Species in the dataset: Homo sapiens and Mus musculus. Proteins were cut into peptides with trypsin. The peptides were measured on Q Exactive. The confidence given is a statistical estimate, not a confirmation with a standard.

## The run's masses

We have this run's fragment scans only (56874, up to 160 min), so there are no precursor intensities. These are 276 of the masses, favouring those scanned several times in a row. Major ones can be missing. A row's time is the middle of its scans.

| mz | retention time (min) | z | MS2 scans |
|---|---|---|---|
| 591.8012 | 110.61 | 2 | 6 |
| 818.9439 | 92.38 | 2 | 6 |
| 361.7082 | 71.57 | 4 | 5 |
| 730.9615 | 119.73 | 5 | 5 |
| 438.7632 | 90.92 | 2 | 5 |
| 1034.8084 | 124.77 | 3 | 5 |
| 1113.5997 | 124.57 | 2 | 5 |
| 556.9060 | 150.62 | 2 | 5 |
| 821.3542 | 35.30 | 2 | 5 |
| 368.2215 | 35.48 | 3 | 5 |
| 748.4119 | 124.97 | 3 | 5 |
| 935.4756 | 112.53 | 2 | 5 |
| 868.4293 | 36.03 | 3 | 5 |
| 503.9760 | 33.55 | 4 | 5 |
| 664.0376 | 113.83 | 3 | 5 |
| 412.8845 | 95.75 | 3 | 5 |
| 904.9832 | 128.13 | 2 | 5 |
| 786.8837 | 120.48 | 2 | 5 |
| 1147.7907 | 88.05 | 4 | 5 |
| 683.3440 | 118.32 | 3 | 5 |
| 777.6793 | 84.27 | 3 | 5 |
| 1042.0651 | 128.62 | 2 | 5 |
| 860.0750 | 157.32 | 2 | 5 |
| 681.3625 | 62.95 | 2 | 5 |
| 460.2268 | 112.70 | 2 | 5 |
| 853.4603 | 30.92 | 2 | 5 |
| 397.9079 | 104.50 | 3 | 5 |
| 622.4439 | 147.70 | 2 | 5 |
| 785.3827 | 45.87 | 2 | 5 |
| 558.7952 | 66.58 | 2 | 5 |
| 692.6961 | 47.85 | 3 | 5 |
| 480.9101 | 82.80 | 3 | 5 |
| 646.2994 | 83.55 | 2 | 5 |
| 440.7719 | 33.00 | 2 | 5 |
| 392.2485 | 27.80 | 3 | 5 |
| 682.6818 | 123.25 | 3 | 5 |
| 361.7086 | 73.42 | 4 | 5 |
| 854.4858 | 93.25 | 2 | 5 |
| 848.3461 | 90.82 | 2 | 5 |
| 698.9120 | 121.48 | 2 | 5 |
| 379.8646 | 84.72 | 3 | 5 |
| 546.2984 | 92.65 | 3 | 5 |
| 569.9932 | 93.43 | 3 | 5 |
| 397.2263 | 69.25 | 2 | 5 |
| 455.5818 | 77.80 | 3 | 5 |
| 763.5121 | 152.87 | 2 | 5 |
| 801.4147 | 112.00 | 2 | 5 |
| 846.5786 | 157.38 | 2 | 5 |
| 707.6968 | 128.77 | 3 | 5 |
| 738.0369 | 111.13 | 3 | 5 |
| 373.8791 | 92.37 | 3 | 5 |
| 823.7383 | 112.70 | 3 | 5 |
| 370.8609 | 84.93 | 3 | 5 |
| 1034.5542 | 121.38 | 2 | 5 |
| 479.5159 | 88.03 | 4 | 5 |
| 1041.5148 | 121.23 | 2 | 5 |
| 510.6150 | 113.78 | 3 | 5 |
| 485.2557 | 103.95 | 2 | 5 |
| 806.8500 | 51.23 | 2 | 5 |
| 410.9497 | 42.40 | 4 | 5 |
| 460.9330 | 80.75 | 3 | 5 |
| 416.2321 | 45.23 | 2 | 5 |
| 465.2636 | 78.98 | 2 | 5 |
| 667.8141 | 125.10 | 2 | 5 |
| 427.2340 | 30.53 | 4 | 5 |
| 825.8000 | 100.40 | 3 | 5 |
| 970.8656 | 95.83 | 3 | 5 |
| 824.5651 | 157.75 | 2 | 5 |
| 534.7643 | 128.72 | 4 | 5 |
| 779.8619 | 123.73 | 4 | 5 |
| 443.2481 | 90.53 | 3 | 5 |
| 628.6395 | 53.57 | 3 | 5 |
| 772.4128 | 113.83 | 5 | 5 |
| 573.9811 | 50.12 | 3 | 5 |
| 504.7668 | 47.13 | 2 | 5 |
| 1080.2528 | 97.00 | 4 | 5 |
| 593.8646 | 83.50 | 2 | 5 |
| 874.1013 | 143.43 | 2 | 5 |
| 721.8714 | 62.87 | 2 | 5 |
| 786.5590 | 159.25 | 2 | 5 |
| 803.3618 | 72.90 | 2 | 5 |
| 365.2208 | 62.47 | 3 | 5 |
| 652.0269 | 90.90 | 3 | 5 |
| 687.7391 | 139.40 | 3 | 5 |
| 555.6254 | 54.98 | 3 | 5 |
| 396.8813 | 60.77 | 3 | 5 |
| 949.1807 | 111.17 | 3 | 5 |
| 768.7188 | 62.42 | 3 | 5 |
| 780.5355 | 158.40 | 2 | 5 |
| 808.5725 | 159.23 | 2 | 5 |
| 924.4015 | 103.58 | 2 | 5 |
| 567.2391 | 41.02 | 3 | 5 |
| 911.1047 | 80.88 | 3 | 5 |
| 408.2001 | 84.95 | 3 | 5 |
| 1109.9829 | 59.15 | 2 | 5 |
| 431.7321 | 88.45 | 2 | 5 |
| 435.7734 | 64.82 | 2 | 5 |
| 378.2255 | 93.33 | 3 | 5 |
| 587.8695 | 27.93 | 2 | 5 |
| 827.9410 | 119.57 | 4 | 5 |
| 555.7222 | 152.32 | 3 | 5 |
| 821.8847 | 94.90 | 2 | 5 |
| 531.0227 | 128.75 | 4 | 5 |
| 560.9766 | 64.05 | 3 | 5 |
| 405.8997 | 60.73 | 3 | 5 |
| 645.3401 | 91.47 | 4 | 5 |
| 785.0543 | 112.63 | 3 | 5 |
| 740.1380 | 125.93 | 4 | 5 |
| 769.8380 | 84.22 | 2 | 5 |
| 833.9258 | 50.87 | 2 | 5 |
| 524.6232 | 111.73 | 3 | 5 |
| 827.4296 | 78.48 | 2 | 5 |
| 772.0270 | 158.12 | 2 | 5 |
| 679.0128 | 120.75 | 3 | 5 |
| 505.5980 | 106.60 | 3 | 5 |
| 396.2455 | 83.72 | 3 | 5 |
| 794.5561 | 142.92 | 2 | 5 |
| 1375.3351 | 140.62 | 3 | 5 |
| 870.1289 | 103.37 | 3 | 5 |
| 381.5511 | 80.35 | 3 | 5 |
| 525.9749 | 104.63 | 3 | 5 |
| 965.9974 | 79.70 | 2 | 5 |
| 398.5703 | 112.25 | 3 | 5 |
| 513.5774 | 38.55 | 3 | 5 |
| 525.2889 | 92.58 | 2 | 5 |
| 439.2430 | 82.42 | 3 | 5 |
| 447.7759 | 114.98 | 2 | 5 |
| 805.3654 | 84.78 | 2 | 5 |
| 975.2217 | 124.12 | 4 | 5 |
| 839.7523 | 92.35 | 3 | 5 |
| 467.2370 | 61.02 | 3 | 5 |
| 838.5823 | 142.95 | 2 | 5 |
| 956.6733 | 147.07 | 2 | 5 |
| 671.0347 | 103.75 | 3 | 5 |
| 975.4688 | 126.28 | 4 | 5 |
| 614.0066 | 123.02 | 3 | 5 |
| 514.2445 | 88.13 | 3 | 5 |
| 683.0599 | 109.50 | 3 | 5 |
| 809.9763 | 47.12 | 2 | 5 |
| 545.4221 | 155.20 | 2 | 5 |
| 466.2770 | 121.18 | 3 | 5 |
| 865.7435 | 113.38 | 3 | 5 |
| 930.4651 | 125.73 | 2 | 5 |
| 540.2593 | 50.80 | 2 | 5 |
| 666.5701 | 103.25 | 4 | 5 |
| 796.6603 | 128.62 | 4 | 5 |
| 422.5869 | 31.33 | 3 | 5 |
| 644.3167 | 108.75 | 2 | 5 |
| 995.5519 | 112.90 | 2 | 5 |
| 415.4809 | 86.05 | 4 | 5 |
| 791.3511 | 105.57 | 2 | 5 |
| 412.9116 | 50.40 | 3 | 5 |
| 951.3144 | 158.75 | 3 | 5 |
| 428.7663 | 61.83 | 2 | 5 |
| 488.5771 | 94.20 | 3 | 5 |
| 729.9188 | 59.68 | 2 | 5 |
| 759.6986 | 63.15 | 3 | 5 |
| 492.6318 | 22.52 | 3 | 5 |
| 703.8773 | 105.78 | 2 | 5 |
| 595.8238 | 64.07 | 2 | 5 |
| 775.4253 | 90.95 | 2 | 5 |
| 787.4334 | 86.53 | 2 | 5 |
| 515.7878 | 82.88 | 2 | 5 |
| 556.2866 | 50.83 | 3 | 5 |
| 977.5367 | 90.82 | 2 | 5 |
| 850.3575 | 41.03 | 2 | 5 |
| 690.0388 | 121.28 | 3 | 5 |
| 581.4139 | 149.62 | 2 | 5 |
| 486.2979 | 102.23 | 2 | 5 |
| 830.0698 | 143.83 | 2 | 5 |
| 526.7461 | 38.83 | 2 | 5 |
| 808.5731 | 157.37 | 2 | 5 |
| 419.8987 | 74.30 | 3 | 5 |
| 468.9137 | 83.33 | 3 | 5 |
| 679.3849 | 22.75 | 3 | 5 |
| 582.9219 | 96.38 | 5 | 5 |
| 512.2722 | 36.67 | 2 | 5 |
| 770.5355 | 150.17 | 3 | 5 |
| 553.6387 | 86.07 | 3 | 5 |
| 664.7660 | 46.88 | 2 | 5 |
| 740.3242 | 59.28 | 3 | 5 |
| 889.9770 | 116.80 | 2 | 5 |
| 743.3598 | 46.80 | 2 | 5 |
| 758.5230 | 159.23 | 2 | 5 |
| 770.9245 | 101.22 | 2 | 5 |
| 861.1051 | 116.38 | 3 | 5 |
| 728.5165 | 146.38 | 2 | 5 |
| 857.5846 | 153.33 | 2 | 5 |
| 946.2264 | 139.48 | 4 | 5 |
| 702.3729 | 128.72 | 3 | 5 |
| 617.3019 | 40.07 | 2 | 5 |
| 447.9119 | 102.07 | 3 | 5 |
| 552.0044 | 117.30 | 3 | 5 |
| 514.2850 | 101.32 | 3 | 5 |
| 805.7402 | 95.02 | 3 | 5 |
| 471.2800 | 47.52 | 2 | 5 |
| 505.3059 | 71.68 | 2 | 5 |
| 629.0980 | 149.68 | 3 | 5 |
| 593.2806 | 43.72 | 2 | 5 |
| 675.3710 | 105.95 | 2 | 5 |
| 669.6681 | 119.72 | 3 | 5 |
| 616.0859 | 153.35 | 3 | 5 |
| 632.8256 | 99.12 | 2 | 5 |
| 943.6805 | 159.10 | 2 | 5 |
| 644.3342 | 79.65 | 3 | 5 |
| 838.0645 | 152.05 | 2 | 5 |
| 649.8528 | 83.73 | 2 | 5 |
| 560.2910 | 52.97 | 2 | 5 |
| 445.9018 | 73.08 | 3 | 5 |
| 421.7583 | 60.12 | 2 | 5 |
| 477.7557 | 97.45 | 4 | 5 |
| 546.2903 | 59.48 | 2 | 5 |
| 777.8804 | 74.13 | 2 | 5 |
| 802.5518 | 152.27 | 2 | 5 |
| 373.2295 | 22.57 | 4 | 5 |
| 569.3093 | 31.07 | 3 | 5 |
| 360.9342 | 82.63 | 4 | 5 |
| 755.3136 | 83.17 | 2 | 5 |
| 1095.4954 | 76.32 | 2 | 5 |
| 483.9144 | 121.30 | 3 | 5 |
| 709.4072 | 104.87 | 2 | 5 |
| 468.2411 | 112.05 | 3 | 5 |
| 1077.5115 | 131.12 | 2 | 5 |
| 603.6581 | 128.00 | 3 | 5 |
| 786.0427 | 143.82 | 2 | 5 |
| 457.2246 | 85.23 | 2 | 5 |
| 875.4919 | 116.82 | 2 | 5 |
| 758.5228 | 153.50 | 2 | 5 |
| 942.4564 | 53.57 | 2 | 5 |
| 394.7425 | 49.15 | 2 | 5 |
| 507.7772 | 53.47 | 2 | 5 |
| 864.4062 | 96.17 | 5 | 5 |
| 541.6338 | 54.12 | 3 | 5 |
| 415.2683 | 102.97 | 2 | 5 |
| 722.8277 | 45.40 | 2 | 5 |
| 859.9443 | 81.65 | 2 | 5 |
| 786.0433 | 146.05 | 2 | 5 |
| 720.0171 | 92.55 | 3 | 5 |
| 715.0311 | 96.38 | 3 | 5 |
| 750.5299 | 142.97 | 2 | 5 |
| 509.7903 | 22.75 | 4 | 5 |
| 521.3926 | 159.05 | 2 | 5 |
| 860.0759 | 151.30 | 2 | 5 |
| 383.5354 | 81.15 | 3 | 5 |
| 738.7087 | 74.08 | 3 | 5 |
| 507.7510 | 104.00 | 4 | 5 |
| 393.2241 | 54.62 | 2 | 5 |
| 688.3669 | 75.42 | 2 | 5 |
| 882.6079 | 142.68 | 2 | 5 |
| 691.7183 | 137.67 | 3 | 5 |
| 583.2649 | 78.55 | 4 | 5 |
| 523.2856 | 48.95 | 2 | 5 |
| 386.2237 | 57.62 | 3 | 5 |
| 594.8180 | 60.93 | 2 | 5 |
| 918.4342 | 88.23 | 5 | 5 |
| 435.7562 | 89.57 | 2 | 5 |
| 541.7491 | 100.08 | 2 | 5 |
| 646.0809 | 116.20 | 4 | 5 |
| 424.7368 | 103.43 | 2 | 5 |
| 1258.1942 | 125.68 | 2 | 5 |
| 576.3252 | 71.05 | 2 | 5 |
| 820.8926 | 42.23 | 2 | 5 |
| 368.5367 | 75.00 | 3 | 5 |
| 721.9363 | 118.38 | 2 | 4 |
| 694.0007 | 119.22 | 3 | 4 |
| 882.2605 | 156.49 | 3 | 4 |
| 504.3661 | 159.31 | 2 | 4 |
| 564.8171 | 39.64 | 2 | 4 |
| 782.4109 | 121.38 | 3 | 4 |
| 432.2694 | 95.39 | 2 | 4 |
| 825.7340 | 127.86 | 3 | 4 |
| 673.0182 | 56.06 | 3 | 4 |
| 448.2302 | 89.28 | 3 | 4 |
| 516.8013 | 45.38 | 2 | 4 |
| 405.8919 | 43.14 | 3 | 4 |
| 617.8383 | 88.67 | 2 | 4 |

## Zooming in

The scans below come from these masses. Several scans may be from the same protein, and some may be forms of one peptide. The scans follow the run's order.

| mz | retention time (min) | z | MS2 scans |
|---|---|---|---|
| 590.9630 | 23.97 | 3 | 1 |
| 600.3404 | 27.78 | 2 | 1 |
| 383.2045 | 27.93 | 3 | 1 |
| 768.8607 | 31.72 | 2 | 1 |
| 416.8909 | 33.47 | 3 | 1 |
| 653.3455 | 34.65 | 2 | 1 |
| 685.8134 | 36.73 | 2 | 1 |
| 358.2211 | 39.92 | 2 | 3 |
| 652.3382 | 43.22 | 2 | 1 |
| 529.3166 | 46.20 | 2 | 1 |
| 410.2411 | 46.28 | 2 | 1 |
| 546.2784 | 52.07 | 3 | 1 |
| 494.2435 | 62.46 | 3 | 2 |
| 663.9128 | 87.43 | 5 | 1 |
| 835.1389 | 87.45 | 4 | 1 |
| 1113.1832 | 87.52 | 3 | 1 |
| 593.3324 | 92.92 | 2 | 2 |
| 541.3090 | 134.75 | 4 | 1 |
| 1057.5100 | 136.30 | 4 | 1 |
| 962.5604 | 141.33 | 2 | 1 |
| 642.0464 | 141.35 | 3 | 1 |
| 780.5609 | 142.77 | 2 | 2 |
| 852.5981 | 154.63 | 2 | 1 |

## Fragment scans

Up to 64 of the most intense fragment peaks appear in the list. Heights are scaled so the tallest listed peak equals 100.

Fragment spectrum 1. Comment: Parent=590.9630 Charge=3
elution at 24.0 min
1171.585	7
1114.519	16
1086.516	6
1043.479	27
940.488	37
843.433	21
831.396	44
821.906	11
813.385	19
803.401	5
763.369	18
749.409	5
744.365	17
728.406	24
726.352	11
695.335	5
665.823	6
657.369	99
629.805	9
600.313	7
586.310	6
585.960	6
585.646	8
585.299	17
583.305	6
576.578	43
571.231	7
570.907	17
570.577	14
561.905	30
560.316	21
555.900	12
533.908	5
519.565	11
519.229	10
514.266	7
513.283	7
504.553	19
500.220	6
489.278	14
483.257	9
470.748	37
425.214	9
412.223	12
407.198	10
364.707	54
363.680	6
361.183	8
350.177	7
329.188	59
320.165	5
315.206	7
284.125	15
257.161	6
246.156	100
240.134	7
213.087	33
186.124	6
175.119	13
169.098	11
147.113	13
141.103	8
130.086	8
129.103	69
Top hit: KGAANASGSSPDAPAKDAR
Confidence in the match: high, 99%
Source protein: Triple functional domain protein (TRIO, O75962)
Explained peaks: y1 +R (175.119); y2 +A (246.156); y3 +D (361.183); y4 +K (489.278); y5 +A (560.316); y6 +P (657.369); y6++ (329.188); y7 +A (728.406); y7++ (364.707); y8 +D (843.433); y9 +P (940.488); y9++ (470.748); y10++ +S (514.266); y13++ +SGS (629.805); b2 +KG (186.124); b3 +A (257.161); b6 +ANA (513.283); b7 +S (600.313); b9 +GS (744.365); b10 +S (831.396); b12 +PD (1043.479); b13 +A (1114.519); b17++ (763.369); b2-NH3 (169.098); b3-NH3 (240.134); b5-NH3 (425.214); b8-H2O++ (320.165); b9-H2O (726.352); b9-H2O++ (363.680); b10-H2O (813.385); b10-H2O++ (407.198); a10 (803.401); a13 (1086.516); internal PD (213.087); internal PDA (284.125); internal PAKD (412.223); internal PAKDA (483.257)

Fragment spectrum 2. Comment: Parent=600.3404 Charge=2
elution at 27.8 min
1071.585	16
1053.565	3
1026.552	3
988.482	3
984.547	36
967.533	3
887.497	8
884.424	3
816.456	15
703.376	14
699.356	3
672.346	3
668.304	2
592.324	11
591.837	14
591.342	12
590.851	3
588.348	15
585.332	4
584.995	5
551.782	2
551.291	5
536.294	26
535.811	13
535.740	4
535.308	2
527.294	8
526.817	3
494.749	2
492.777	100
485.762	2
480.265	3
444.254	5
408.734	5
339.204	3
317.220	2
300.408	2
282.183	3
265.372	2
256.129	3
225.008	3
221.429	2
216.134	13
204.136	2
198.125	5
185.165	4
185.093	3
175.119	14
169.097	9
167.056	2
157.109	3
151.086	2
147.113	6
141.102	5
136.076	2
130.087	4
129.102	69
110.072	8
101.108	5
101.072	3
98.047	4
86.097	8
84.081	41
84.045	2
Top hit: KSPALDGKVER
Confidence in the match: high, 99%
Source protein: Inositol hexakisphosphate and diphosphoinositol-pentakisphosphate kinase 2 (PPIP5K2, O43314) (or a close relative)
Explained peaks: y1 +R (175.119); y5 (588.348); y6 +D (703.376); y7 +L (816.456); y7++ (408.734); y8 +A (887.497); y8++ (444.254); y9 +P (984.547); y9++ (492.777); y10 +S (1071.585); y10++ (536.294); b2 +KS (216.134); y1-H2O (157.109); y9-NH3 (967.533); y10-H2O (1053.565); y10-H2O++ (527.294); b2-H2O (198.125); a1 (101.108); precursor-H2O++ (591.342); internal PA-CO (141.102); internal PA (169.097); internal SP (185.093); internal SPA (256.129); internal PAL (282.183); imm(E-H2O) (84.045); imm(K-NH3) (84.081); imm(L/I) (86.097)

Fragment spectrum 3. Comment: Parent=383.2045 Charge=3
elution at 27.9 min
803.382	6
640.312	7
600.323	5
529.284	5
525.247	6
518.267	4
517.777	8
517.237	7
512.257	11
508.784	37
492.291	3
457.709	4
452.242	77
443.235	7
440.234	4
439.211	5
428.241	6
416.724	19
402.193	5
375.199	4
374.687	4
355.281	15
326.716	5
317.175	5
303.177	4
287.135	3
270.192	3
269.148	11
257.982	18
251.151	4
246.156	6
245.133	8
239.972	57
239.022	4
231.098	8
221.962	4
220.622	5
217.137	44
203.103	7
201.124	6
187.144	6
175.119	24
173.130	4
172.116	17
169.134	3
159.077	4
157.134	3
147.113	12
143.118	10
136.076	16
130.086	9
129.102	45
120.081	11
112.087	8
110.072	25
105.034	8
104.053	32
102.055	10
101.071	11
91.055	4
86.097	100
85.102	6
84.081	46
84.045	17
Top hit: MLASQASAGRR
Confidence in the match: fairly high, 90%
Source protein: Integrator complex subunit 1 (INTS1, Q8N201)
Explained peaks: y1 +R (175.119); y8++ (416.724); y9++ +A (452.242); y10++ +L (508.784); b2 +ML (245.133); y5-NH3 (529.284); y6-NH3 (600.323); y9-H2O++ (443.235); a2 (217.137); internal AS (159.077); internal ASQ (287.135); imm(Q-NH3) (84.045); imm(L/I) (86.097); imm(Q) (101.071); imm(M) (104.053); imm(R-NH3) (112.087)

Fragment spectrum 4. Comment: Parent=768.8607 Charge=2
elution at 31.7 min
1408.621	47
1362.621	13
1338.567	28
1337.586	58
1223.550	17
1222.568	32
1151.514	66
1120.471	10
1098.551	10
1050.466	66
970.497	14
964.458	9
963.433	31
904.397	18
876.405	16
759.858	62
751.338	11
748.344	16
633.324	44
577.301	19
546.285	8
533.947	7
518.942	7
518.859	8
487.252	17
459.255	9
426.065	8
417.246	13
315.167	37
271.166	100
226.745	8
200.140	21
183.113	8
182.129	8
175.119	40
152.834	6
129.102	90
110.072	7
Top hit: KADATSSQDSELER
Confidence in the match: high, 99%
Source protein: Protein phosphatase EYA3 (EYA3, Q99504)
Explained peaks: y1 +R (175.119); y3 +LE (417.246); y4 +E (546.285); y5 +S (633.324); y6 +D (748.344); y7 +Q (876.405); y8 +S (963.433); y9 +S (1050.466); y10 +T (1151.514); y11 +A (1222.568); y12 +D (1337.586); y13 +A (1408.621); b2 +KA (200.140); b3 +D (315.167); b5 +AT (487.252); b9 (904.397); b11 +SE (1120.471); b13 +LE (1362.621); b2-H2O (182.129); b2-NH3 (183.113); a5 (459.255); precursor-H2O++ (759.858)

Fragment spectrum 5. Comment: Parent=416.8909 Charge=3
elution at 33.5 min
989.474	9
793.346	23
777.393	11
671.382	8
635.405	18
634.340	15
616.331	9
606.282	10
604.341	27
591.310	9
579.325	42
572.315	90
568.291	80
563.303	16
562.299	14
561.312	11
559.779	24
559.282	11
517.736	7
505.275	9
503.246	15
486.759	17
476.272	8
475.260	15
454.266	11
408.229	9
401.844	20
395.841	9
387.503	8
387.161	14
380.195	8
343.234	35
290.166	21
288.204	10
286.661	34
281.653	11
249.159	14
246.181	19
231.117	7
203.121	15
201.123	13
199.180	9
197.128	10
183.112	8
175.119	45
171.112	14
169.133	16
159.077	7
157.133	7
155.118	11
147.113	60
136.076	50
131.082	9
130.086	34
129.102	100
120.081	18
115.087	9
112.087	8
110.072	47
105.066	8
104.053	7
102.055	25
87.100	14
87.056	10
Top hit: LYRETNEPVK
Confidence in the match: high, 99%
Source protein: X-ray repair cross-complementing protein 6 (XRCC6, P12956)
Explained peaks: y1 +K (147.113); y2 +V (246.181); y3 +P (343.234); y8++ (486.759); y9++ +Y (568.291); b4 (562.299); b4++ (281.653); b6 +TN (777.393); y1-H2O (129.102); y1-NH3 (130.086); y4-H2O (454.266); y9-H2O++ (559.282); y9-NH3++ (559.779); b6-H2O++ (380.195); a2 (249.159); imm(N) (87.056); imm(E) (102.055); imm(R-NH3) (112.087); imm(Y) (136.076)

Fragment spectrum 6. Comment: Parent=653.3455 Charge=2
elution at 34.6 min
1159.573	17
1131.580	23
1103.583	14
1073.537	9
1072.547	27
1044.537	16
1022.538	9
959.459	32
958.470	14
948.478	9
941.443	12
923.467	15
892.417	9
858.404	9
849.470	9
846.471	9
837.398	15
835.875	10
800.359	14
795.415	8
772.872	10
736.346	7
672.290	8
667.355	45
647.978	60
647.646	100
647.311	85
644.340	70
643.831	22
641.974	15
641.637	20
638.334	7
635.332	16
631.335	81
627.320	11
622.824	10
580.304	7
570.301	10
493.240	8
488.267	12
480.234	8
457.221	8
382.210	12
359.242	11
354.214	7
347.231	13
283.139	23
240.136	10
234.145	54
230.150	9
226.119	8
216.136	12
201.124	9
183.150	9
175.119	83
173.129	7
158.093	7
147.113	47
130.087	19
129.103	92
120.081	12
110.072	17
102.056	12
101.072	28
Top hit: GRNEGLSSGTLSK
Confidence in the match: fairly high, 90%
Source protein: Triple functional domain protein (TRIO, O75962)
Explained peaks: y1 +K (147.113); y2 +S (234.145); y3 +L (347.231); y9 (849.470); b4 (457.221); b6 +GL (627.320); b9 +SSG (858.404); b10 +T (959.459); b10++ (480.234); b11 +L (1072.547); b12 +S (1159.573); y1-H2O (129.103); y1-NH3 (130.087); y2-H2O (216.136); y5-NH3 (488.267); b10-H2O (941.443); a12 (1131.580); precursor-H2O++ (644.340); imm(E) (102.056)

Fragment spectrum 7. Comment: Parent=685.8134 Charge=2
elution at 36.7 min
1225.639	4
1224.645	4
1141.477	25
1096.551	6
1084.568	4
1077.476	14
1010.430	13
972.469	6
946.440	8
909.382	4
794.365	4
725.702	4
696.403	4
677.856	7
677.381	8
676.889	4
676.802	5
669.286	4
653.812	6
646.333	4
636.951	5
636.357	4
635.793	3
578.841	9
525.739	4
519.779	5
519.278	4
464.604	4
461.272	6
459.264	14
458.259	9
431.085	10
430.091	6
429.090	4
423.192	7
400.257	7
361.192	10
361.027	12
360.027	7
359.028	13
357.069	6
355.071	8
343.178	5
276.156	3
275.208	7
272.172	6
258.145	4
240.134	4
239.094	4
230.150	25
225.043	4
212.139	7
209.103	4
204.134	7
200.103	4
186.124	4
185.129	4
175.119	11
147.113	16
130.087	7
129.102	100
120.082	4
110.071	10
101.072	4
Top hit: TKMTDEEIM(ox)EK
Confidence in the match: high, 99%
Source protein: Serine/threonine-protein kinase PAK 2 (PAK2, Q13177)
Explained peaks: y1 +K (147.113); y2 +E (276.156); y3 +M(ox) (423.192); y6 +EEI (794.365); y7 +D (909.382); y8 +T (1010.430); y9 +M (1141.477); b2 +TK (230.150); b3 +M (361.192); y1-H2O (129.102); y1-NH3 (130.087); y2-H2O (258.145); y8-CH4SO (946.440); b2-H2O (212.139); b3-H2O (343.178); b9-H2O (1077.476); precursor-CH4SO++ (653.812); precursor-H2O++ (676.802)

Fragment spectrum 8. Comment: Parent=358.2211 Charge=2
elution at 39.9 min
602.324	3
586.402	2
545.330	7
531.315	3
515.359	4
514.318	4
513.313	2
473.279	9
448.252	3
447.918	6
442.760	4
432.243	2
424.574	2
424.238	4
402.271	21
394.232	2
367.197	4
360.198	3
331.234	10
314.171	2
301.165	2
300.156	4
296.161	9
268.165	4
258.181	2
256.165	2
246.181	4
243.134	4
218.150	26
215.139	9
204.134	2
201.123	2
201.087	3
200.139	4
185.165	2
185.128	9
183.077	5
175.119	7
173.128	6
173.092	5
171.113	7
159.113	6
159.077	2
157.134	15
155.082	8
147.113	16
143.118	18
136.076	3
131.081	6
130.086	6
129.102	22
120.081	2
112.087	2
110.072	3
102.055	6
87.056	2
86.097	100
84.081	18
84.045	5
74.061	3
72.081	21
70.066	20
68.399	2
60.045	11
Top hit: EAIAIAK
Confidence in the match: high, 99%
Source protein: Gem-associated protein 5 (GEMIN5, Q8TEQ6)
Explained peaks: y1 +K (147.113); y2 +A (218.150); y3 +I (331.234); y4 +A (402.271); y5 +I (515.359); y5++ (258.181); b2 +EA (201.087); b3 +I (314.171); y1-H2O (129.102); y1-NH3 (130.086); y2-H2O (200.139); y2-NH3 (201.123); b2-H2O (183.077); b3-H2O (296.161); b4-H2O (367.197); a1 (102.055); a2 (173.092); internal AI-CO (157.134); internal AI (185.128); internal AIA (256.165); imm(E-H2O) (84.045); imm(K-NH3) (84.081); imm(L/I) (86.097)

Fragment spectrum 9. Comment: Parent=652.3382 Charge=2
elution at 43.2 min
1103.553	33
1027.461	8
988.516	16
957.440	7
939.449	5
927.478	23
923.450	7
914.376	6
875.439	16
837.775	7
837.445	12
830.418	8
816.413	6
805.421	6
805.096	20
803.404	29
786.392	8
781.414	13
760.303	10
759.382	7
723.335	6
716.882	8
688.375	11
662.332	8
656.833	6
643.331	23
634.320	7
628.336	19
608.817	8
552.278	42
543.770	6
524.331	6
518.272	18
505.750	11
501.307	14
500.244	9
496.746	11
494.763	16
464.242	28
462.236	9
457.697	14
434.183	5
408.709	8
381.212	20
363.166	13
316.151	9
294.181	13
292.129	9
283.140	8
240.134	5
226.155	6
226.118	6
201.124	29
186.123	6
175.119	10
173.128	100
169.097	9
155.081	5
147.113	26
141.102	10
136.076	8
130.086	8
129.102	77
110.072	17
Top hit: SIDGKDAVHSFK
Confidence in the match: low, 50%
Runners-up: SLDGKDAVHSFK [low, 50%]
Mass alone cannot separate the I and L versions.
Source protein: Phospholipase DDHD1 (DDHD1, Q8NEL9)
Explained peaks (best match): y1 +K (147.113); y2 +F (294.181); y3 +S (381.212); y4 +H (518.272); y6 +AV (688.375); y7 +D (803.404); y9 +GK (988.516); y9++ (494.763); y10 +D (1103.553); y10++ (552.278); y11++ +I (608.817); b2 +SI (201.124); b3 +D (316.151); b8 (786.392); b9 +H (923.450); b9++ (462.236); b10++ +S (505.750); y1-H2O (129.102); y1-NH3 (130.086); y10-NH3++ (543.770); b10-H2O++ (496.746); a2 (173.128); precursor-H2O++ (643.331); internal GK (186.123); imm(H) (110.072)

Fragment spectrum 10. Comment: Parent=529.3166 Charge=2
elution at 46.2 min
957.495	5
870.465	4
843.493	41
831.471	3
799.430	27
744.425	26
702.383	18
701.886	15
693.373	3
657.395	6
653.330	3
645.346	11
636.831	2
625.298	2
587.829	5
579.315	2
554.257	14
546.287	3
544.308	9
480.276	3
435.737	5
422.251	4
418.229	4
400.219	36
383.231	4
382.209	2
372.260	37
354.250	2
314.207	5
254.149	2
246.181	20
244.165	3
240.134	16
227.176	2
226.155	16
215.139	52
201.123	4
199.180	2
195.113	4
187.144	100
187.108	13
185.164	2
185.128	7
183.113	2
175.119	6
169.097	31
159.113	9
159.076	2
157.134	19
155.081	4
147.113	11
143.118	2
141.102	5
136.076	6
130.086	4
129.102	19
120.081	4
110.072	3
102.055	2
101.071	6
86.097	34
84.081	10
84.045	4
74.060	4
Top hit: TIVSIGDPKK
Confidence in the match: high, 99%
Source protein: Serine/threonine-protein kinase PAK 2 (PAK2, Q13177)
Explained peaks: y1 +K (147.113); y3 +PK (372.260); y5 +GD (544.308); y6 +I (657.395); y7 +S (744.425); y8 +V (843.493); y8++ (422.251); b2 +TI (215.139); b3 +V (314.207); y1-H2O (129.102); y1-NH3 (130.086); y3-H2O (354.250); b4-H2O (383.231); a1 (74.060); a2 (187.144); internal SI-H2O (183.113); internal SI (201.123); internal PK (226.155); imm(K-NH3) (84.081); imm(L/I) (86.097)
Further peaks fit a co-eluting peptide: VSAPGVQGDVK (2+), giving b2 (187.108); y2 (246.181); y4 (418.229); y5 (546.287); y7 (702.383); y8 (799.430); y9 (870.465); y10 (957.495)

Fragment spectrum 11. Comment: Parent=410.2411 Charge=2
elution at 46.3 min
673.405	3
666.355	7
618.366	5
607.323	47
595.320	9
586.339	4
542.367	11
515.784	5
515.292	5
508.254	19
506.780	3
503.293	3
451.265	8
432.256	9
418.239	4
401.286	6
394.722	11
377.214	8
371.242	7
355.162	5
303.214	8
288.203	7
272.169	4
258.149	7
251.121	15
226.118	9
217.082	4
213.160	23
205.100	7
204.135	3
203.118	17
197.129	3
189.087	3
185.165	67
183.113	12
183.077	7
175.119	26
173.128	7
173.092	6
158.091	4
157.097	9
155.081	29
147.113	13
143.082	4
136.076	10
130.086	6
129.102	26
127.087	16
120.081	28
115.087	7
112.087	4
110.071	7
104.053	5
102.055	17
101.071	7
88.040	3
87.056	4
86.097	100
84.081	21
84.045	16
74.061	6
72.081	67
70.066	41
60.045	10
Top hit: VIVMTTR
Confidence in the match: fairly high, 95%
Source protein: Tyrosine-protein phosphatase non-receptor type 6 (PTPN6, P29350) (or a close relative)
Explained peaks: y1 +R (175.119); y3 +TT (377.214); y4 +M (508.254); y5 +V (607.323); b2 +VI (213.160); y1-NH3 (158.091); a2 (185.165); imm(V) (72.081); imm(T) (74.061); imm(L/I) (86.097); imm(M) (104.053); imm(R-NH3) (112.087)
Further peaks fit a co-eluting peptide: GPAYGLSR (2+), giving b2 (155.081); b3 (226.118); y4 (432.256); y5 (595.320); y6 (666.355)

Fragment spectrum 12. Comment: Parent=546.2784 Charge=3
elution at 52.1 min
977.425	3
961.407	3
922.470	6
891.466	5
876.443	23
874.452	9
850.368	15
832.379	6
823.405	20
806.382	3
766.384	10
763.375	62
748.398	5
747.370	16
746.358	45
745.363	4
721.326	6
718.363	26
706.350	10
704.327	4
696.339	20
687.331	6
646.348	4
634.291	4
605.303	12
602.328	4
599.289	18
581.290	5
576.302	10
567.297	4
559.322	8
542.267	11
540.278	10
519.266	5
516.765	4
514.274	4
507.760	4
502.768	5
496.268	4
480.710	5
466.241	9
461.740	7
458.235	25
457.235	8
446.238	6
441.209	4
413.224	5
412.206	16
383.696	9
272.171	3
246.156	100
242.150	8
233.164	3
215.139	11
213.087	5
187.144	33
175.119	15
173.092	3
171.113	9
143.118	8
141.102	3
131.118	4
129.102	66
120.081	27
Top hit: RQQEGFKGTFPDAR
Confidence in the match: high, 99%
Source protein: Non-POU domain-containing octamer-binding protein (NONO, Q15233)
Explained peaks: y1 +R (175.119); y2 +A (246.156); y4 +PD (458.235); y5 +F (605.303); y6 +T (706.350); y7 +G (763.375); y8 +K (891.466); y8++ (446.238); b3 +RQQ (413.224); b4 +E (542.267); b5 +G (599.289); b6 +F (746.358); b7 +K (874.452); b8++ +G (466.241); b9++ +T (516.765); b12++ +FPD (696.339); y4-NH3 (441.209); y7-H2O (745.363); b8-H2O++ (457.235); b9-H2O++ (507.760); b12-H2O++ (687.331); a4 (514.274); a6 (718.363); precursor-H2O+++ (540.278); internal PD (213.087); imm(F) (120.081)

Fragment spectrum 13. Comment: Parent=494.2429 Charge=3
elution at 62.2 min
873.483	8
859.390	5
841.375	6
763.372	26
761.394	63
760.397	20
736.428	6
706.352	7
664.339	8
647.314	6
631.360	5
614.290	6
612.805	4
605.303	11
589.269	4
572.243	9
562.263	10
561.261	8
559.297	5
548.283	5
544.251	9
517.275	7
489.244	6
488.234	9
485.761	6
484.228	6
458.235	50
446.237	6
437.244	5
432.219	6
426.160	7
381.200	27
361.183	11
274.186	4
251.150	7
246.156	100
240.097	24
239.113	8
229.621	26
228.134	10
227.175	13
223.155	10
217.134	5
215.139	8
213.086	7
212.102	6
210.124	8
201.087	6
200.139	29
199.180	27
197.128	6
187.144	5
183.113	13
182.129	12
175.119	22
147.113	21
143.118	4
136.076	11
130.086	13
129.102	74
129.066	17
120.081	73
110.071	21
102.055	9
Compared with scan 12, the neutral mass is about 156.11 Da lighter. Recurring here: scan 12's y1, y2, y4, y5, y6, y7 and y8++.
Top hit: QQEGFKGTFPDAR
Confidence in the match: high, 99%
Source protein: Non-POU domain-containing octamer-binding protein (NONO, Q15233)
Explained peaks: y1 +R (175.119); y2 +A (246.156); y3 +D (361.183); y4 +P (458.235); y4++ (229.621); y5 +F (605.303); y6 +T (706.352); y7 +G (763.372); y8++ +K (446.237); y10++ +GF (548.283); y11++ +E (612.805); b2-H2O (239.113); b2-NH3 (240.097); b4-NH3 (426.160); b5-H2O (572.243); b8-NH3 (859.390); internal PD (213.086); imm(E) (102.055); imm(F) (120.081)

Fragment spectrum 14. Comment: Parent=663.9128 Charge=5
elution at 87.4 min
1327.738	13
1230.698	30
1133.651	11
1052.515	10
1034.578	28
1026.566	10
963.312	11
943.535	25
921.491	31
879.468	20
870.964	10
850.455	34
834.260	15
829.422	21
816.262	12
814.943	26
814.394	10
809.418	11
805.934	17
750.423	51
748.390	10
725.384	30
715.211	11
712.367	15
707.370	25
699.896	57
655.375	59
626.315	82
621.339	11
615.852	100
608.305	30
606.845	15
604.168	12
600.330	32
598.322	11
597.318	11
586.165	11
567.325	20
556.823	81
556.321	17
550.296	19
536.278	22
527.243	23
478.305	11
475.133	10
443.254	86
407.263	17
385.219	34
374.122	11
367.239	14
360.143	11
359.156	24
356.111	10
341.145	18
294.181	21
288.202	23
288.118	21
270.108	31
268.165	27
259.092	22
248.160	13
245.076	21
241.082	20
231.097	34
Top hit: GTEAPAVVTEEEDDDEETAPPVIAPRPDHTK
Confidence in the match: high, 99%
Source protein: Serine/threonine-protein kinase PAK 2 (PAK2, Q13177)
Explained peaks: y2 +TK (248.160); y3 +H (385.219); y7 (850.455); y8 +A (921.491); y9 +I (1034.578); y10 +V (1133.651); y10++ (567.325); y11 +P (1230.698); y11++ (615.852); y12 +P (1327.738); y12+++ (443.254); y13++ +A (699.896); y14++ +T (750.423); y15++ +E (814.943); y16++ +E (879.468); b3 +GTE (288.118); b4 +A (359.156); b6 +PA (527.243); b7 +V (626.315); b8 +V (725.384); y11-H2O++ (606.845); y12-H2O++ (655.375); y15-H2O++ (805.934); b3-H2O (270.108); b4-H2O (341.145); b7-H2O (608.305); b8-H2O (707.370); a7 (598.322); internal TE (231.097); internal EE-H2O (241.082); internal ED (245.076); internal EE (259.092); internal PAV (268.165); internal PPV (294.181); internal EED-H2O (356.111); internal TEE (360.143); internal EED (374.122); internal PPVI (407.263); internal EDDD (475.133); internal PPVIA (478.305)

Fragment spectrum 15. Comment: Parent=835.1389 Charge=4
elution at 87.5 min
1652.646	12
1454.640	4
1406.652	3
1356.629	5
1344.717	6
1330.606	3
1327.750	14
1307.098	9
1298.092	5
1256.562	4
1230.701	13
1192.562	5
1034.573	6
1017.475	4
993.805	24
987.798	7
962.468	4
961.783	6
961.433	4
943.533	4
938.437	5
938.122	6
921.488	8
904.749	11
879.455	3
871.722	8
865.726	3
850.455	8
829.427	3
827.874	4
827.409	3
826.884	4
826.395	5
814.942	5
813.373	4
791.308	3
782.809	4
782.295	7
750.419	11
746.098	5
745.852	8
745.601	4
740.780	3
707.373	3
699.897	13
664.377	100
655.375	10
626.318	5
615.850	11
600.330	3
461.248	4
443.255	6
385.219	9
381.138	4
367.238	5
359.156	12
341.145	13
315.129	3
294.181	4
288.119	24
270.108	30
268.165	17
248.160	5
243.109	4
Relative to scan 14, the neutral mass is about 22.00 Da heavier. Shared peaks include that scan's y11, y11++, y12, y12+++, y13++, y14++, y15++ and y16++.
Top hit: GTEAPAVVTEEEDDDEETAPPVIAPRPDHTK with a sodium ion in place of a proton (+21.982 Da); the site is not settled
Confidence in the match: fairly high, 90%
Source protein: Serine/threonine-protein kinase PAK 2 (PAK2, Q13177)
Explained peaks: y2 +TK (248.160); y3 +H (385.219); y7 (850.455); y8 +A (921.488); y8++ (461.248); y9 +I (1034.573); y11 +PV (1230.701); y11++ (615.850); y12 +P (1327.750); y12++ (664.377); y12+++ (443.255); y13++ +A (699.897); y14++ +T (750.419); y15++ +E (814.942); y16++ +E (879.455); y22++ (1256.562); y23++ +T (1307.098); y23+++ (871.722); y24++ +V (1356.629); y24+++ (904.749); y27+++ +PAV (993.805); y28+++ +A (1017.475); b3 +GTE (288.119); b4 +A (359.156); b7 +PAV (626.318); y12-H2O++ (655.375); y23-H2O++ (1298.092); b3-H2O (270.108); b4-H2O (341.145); b8-H2O (707.373); internal PAV (268.165); internal PPV (294.181)

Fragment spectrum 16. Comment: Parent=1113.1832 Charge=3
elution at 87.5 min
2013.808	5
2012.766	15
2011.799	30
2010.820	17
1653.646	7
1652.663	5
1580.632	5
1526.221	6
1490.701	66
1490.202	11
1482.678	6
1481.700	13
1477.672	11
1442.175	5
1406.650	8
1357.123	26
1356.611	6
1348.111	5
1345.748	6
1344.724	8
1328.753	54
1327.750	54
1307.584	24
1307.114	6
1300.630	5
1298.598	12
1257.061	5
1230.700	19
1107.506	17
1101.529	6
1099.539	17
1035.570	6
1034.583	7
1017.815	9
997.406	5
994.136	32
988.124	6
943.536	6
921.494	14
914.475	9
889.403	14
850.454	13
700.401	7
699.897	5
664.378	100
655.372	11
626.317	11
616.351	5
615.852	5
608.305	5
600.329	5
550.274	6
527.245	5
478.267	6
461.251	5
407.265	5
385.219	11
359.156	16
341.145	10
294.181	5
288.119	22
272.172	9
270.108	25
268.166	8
Top hit: GTEAPAVVTEEEDDDEETAPPVIAPRPDHTK and a sodium ion in place of a proton (+21.982 Da), position not fixed by the fragments
Confidence in the match: low, 40%
Source protein: Serine/threonine-protein kinase PAK 2 (PAK2, Q13177), if the peptide is right
Explained peaks: y3 +HTK (385.219); y7 (850.454); y8 +A (921.494); y8++ (461.251); y9 +I (1034.583); y11 +PV (1230.700); y11++ (615.852); y12 +P (1327.750); y12++ (664.378); y13++ +A (699.897); y24++ (1356.611); y27++ +PAV (1490.202); b3 +GTE (288.119); b4 +A (359.156); b6 +PA (527.245); b7 +V (626.317); b15 (1580.632); b19 (2010.820); y12-H2O++ (655.372); y24-NH3++ (1348.111); y27-NH3++ (1481.700); b3-H2O (270.108); b4-H2O (341.145); b7-H2O (608.305); precursor-NH3+++ (1107.506); internal PAV (268.166); internal PPV (294.181); internal PPVI (407.265); y11++ iso1 (616.351); y13++ iso1 (700.401); y12 iso1 (1328.753)

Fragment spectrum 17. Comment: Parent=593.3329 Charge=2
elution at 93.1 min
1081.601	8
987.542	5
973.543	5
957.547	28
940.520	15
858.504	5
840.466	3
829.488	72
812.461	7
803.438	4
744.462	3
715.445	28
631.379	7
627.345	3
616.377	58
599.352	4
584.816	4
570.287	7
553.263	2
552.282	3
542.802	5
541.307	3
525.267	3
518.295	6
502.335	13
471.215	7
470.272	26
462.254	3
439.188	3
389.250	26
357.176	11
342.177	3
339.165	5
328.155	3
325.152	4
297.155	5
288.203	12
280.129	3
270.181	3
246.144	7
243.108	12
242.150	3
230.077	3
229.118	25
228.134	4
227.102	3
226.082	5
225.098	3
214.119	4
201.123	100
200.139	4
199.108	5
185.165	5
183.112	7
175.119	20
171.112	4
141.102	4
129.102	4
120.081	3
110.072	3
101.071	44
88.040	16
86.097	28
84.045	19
Top hit: DLQNVNITLR
Confidence in the match: high, 99%
Source protein: Prohibitin 1 (PHB1, P35232)
Explained peaks: y1 +R (175.119); y2 +L (288.203); y3 +T (389.250); y4 +I (502.335); y5 +N (616.377); y6 +V (715.445); y7 +N (829.488); y8 +Q (957.547); b2 +DL (229.118); b3 +Q (357.176); b4 +N (471.215); b5 +V (570.287); y5-NH3 (599.352); y7-NH3 (812.461); y8-NH3 (940.520); y8-H2O++ (470.272); b3-H2O (339.165); b5-H2O (552.282); b5-NH3 (553.263); a1 (88.040); a2 (201.123); precursor-NH3++ (584.816); internal NI-CO (200.139); internal NV (214.119); internal NI (228.134); internal LQ (242.150); internal QN (243.108); internal QNV (342.177); imm(Q-NH3) (84.045); imm(L/I) (86.097); imm(Q) (101.071)

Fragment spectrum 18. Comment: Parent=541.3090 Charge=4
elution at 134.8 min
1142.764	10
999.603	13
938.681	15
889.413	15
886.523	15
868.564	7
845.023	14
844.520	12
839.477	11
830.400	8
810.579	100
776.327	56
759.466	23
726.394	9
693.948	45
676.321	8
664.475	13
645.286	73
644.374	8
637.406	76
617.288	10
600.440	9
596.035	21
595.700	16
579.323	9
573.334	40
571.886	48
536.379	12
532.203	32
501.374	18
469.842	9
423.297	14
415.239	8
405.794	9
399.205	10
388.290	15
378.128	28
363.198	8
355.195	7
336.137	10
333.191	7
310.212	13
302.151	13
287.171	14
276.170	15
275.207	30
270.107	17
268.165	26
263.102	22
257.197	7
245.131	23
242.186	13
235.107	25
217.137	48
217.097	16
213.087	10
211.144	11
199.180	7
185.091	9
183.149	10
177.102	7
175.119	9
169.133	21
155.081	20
Top hit: FDDPGLMLMGFKPLVLLKK
Confidence in the match: high, 99%
Source protein: X-ray repair cross-complementing protein 6 (XRCC6, P12956)
Explained peaks: y2 +KK (275.207); y3 +L (388.290); y4 +L (501.374); y5 +V (600.440); y7 +PL (810.579); y7++ (405.794); y8 +K (938.681); y8++ (469.842); y10 +GF (1142.764); y10++ (571.886); y11++ +M (637.406); y12++ +L (693.948); y13++ +M (759.466); y15++ +GL (844.520); y16+++ +P (595.700); b2 +FD (263.102); b3 +D (378.128); b5 +PG (532.203); b6 +L (645.286); b7 +M (776.327); b8 +L (889.413); y2-H2O (257.197); a2 (235.107); a6 (617.288); internal PG (155.081); internal PL-CO (183.149); internal DP-CO (185.091); internal PL (211.144); internal DP (213.087); internal LM-CO (217.137); internal LK (242.186); internal LM (245.131); internal PGL (268.165); internal DPG (270.107); internal FK (276.170); internal GLM (302.151); internal PLV (310.212); internal GFK (333.191); internal MGF (336.137); internal PGLM (399.205); internal GLML (415.239); internal PLVL (423.297); internal PLVLL (536.379); internal PLVLLK (664.475); y16+++ iso1 (596.035); y15++ iso1 (845.023)

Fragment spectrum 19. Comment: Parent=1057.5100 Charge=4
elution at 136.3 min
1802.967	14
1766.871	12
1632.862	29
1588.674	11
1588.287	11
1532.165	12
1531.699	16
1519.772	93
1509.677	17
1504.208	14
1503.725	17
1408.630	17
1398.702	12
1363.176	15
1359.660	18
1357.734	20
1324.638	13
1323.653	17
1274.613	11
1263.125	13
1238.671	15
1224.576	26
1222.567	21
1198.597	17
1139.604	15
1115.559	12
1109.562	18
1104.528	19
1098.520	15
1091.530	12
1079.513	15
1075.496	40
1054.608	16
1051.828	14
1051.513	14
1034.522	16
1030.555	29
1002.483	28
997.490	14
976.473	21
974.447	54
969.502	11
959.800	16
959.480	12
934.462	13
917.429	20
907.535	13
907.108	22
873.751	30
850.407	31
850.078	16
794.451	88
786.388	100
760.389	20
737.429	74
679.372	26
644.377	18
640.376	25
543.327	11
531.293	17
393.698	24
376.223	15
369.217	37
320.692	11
Top hit: EKERPEISPPSDFEHTIHVGFDAVTGEFTGMPEQWAR
Confidence in the match: fairly high, 90%
Source protein: Serine/threonine-protein kinase PAK 2 (PAK2, Q13177)
Explained peaks: y6 (786.388); y6++ (393.698); y7 +M (917.429); y8 +G (974.447); y9 +T (1075.496); y10 +F (1222.567); y12 +GE (1408.630); y13 +T (1509.677); b8 (969.502); b22++ (1274.613); b22+++ (850.078); b23+++ +A (873.751); b24++ +V (1359.660); b27+++ +TGE (1002.483); b28+++ +F (1051.513); b22+++ iso1 (850.407)

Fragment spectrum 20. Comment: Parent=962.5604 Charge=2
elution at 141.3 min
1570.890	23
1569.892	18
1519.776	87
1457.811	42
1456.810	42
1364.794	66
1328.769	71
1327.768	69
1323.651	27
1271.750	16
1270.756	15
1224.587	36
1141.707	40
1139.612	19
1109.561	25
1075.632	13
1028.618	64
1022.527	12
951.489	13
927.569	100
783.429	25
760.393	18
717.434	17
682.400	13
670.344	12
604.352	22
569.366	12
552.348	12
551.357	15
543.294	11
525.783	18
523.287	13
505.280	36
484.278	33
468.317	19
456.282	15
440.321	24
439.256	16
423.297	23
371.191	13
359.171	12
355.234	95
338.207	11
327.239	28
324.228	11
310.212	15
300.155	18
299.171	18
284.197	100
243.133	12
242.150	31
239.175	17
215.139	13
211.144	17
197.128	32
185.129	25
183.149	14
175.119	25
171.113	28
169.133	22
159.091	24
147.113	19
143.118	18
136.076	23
Top hit: GLLALEGELTPILVQMVK
Confidence in the match: high, 99%
Source protein: Inositol hexakisphosphate and diphosphoinositol-pentakisphosphate kinase 2 (PPIP5K2, O43314) (or a close relative)
Explained peaks: y1 +K (147.113); y4 +QMV (505.280); y5 +V (604.352); y6 +L (717.434); y8 +PI (927.569); y9 +T (1028.618); y10 +L (1141.707); y12 +GE (1327.768); y13 +E (1456.810); y14 +L (1569.892); b2 +GL (171.113); b3 +L (284.197); b4 +A (355.234); b5 +L (468.317); b8 +EGE (783.429); a2 (143.118); a4 (327.239); a5 (440.321); internal PI-CO (183.149); internal LA (185.129); internal LT-H2O (197.128); internal PI (211.144); internal LT (215.139); internal LE (243.133); internal LEG (300.155); internal PIL (324.228); internal ALEG (371.191); internal PILV (423.297); internal PILVQ (551.357); internal PILVQM (682.400); y12 iso1 (1328.769); y13 iso1 (1457.811); y14 iso1 (1570.890)

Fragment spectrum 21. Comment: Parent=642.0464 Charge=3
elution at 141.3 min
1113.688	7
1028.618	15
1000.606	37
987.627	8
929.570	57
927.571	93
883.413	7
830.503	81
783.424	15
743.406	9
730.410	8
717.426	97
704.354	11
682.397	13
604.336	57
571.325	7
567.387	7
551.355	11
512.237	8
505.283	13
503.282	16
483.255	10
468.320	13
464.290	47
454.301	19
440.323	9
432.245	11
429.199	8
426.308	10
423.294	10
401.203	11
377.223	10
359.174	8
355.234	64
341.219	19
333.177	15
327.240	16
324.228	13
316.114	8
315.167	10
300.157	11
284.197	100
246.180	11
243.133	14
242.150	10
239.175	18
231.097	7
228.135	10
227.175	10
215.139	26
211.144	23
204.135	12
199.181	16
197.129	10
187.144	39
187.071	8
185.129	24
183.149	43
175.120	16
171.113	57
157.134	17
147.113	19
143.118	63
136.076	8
The same neutral mass as scan 20, in a different charge state and at about the same time. Recurring here: that scan's b4, b5, b8, y1, y4, y6, y8 and y9.
Top hit: GLLALEGELTPILVQMVK
Confidence in the match: high, 99%
Source protein: Inositol hexakisphosphate and diphosphoinositol-pentakisphosphate kinase 2 (PPIP5K2, O43314) (or a close relative)
Explained peaks: y1 +K (147.113); y2 +V (246.180); y3 +M (377.223); y4 +Q (505.283); y6 +LV (717.426); y8 +PI (927.571); y8++ (464.290); y9 +T (1028.618); b2 +GL (171.113); b3 +L (284.197); b4 +A (355.234); b5 +L (468.320); b8 +EGE (783.424); a2 (143.118); a4 (327.240); a5 (440.323); internal LA-CO (157.134); internal PI-CO (183.149); internal LA (185.129); internal EG (187.071); internal LT-CO (187.144); internal LT-H2O (197.129); internal LL-CO (199.181); internal PI (211.144); internal LT (215.139); internal LL (227.175); internal VQ (228.135); internal LE (243.133); internal LEG (300.157); internal EGE (316.114); internal PIL (324.228); internal LVQ (341.219); internal VQM (359.174); internal GELT (401.203); internal PILV (423.294); internal LEGE (429.199); internal ILVQ (454.301); internal PILVQ (551.355); internal PILVQM (682.397)

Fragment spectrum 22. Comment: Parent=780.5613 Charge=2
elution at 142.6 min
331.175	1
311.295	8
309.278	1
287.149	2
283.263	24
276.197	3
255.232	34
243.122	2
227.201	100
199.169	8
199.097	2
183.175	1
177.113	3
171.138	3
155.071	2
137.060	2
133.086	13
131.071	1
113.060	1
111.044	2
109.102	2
Top hit: no confident match

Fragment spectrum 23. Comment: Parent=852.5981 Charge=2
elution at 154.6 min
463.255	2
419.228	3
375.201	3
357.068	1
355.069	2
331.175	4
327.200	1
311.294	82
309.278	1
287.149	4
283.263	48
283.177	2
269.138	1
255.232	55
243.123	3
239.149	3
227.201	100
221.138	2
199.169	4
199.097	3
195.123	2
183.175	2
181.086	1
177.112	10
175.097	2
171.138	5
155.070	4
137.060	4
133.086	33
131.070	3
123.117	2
Top hit: not identified

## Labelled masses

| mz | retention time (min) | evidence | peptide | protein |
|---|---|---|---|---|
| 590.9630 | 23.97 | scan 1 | KGAANASGSSPDAPAKDAR | TRIO |
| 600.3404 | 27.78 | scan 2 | KSPALDGKVER | PPIP5K2 (or a close relative) |
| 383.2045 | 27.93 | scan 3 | MLASQASAGRR | INTS1 |
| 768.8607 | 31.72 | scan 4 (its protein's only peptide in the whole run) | KADATSSQDSELER | EYA3 (rests on one peptide) |
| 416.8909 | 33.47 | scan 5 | LYRETNEPVK | XRCC6 |
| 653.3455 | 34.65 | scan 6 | GRNEGLSSGTLSK | TRIO |
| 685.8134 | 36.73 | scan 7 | TKMTDEEIM(ox)EK | PAK2 |
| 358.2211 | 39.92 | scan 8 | EAIAIAK | GEMIN5 |
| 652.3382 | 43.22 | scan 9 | SIDGKDAVHSFK (I or L uncertain) | DDHD1 |
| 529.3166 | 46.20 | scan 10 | TIVSIGDPKK | PAK2 |
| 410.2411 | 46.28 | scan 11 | VIVMTTR | PTPN6 (or a close relative) |
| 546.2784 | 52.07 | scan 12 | RQQEGFKGTFPDAR | NONO |
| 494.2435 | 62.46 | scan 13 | QQEGFKGTFPDAR | NONO |
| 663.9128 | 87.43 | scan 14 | GTEAPAVVTEEEDDDEETAPPVIAPRPDHTK | PAK2 |
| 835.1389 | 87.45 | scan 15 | GTEAPAVVTEEEDDDEETAPPVIAPRPDHTK and a sodium ion in place of a proton (+21.982 Da), position not fixed by the fragments | PAK2 |
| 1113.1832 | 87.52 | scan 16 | GTEAPAVVTEEEDDDEETAPPVIAPRPDHTK with a sodium ion in place of a proton (+21.982 Da); the site is not settled (only a guess) | PAK2, if the peptide is right |
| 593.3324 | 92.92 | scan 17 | DLQNVNITLR | PHB1 |
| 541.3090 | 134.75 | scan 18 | FDDPGLMLMGFKPLVLLKK | XRCC6 |
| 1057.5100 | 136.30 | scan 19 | EKERPEISPPSDFEHTIHVGFDAVTGEFTGMPEQWAR | PAK2 |
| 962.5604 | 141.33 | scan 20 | GLLALEGELTPILVQMVK | PPIP5K2 (or a close relative) |
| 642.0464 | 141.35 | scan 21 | GLLALEGELTPILVQMVK | PPIP5K2 (or a close relative) |
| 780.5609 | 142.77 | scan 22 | unknown | - |
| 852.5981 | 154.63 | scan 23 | unknown | - |

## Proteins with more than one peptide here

- Scans 1 and 6: 2 peptides of Triple functional domain protein (TRIO, O75962). These scans cover residues 1834-1846 and 2420-2438 of its 3097 residues.
- Scans 2, 20 and 21: 2 peptides of Inositol hexakisphosphate and diphosphoinositol-pentakisphosphate kinase 2 (PPIP5K2, O43314). These scans cover residues 263-273 and 580-597 of its 1243 residues. Each could also come from a close relative.
- Scans 5 and 18: 2 peptides of X-ray repair cross-complementing protein 6 (XRCC6, P12956). These scans cover residues 288-297 and 340-358 of its 609 residues.
- Scans 7, 10, 14, 15 and 19: 4 peptides of Serine/threonine-protein kinase PAK 2 (PAK2, Q13177). These scans cover residues 68-104, 161-191, 225-235 and 238-247 of its 524 residues. Scan 16 may belong here too.
- Scans 12 and 13: 2 peptides of Non-POU domain-containing octamer-binding protein (NONO, Q15233). These scans cover residues 365-378 of its 471 residues.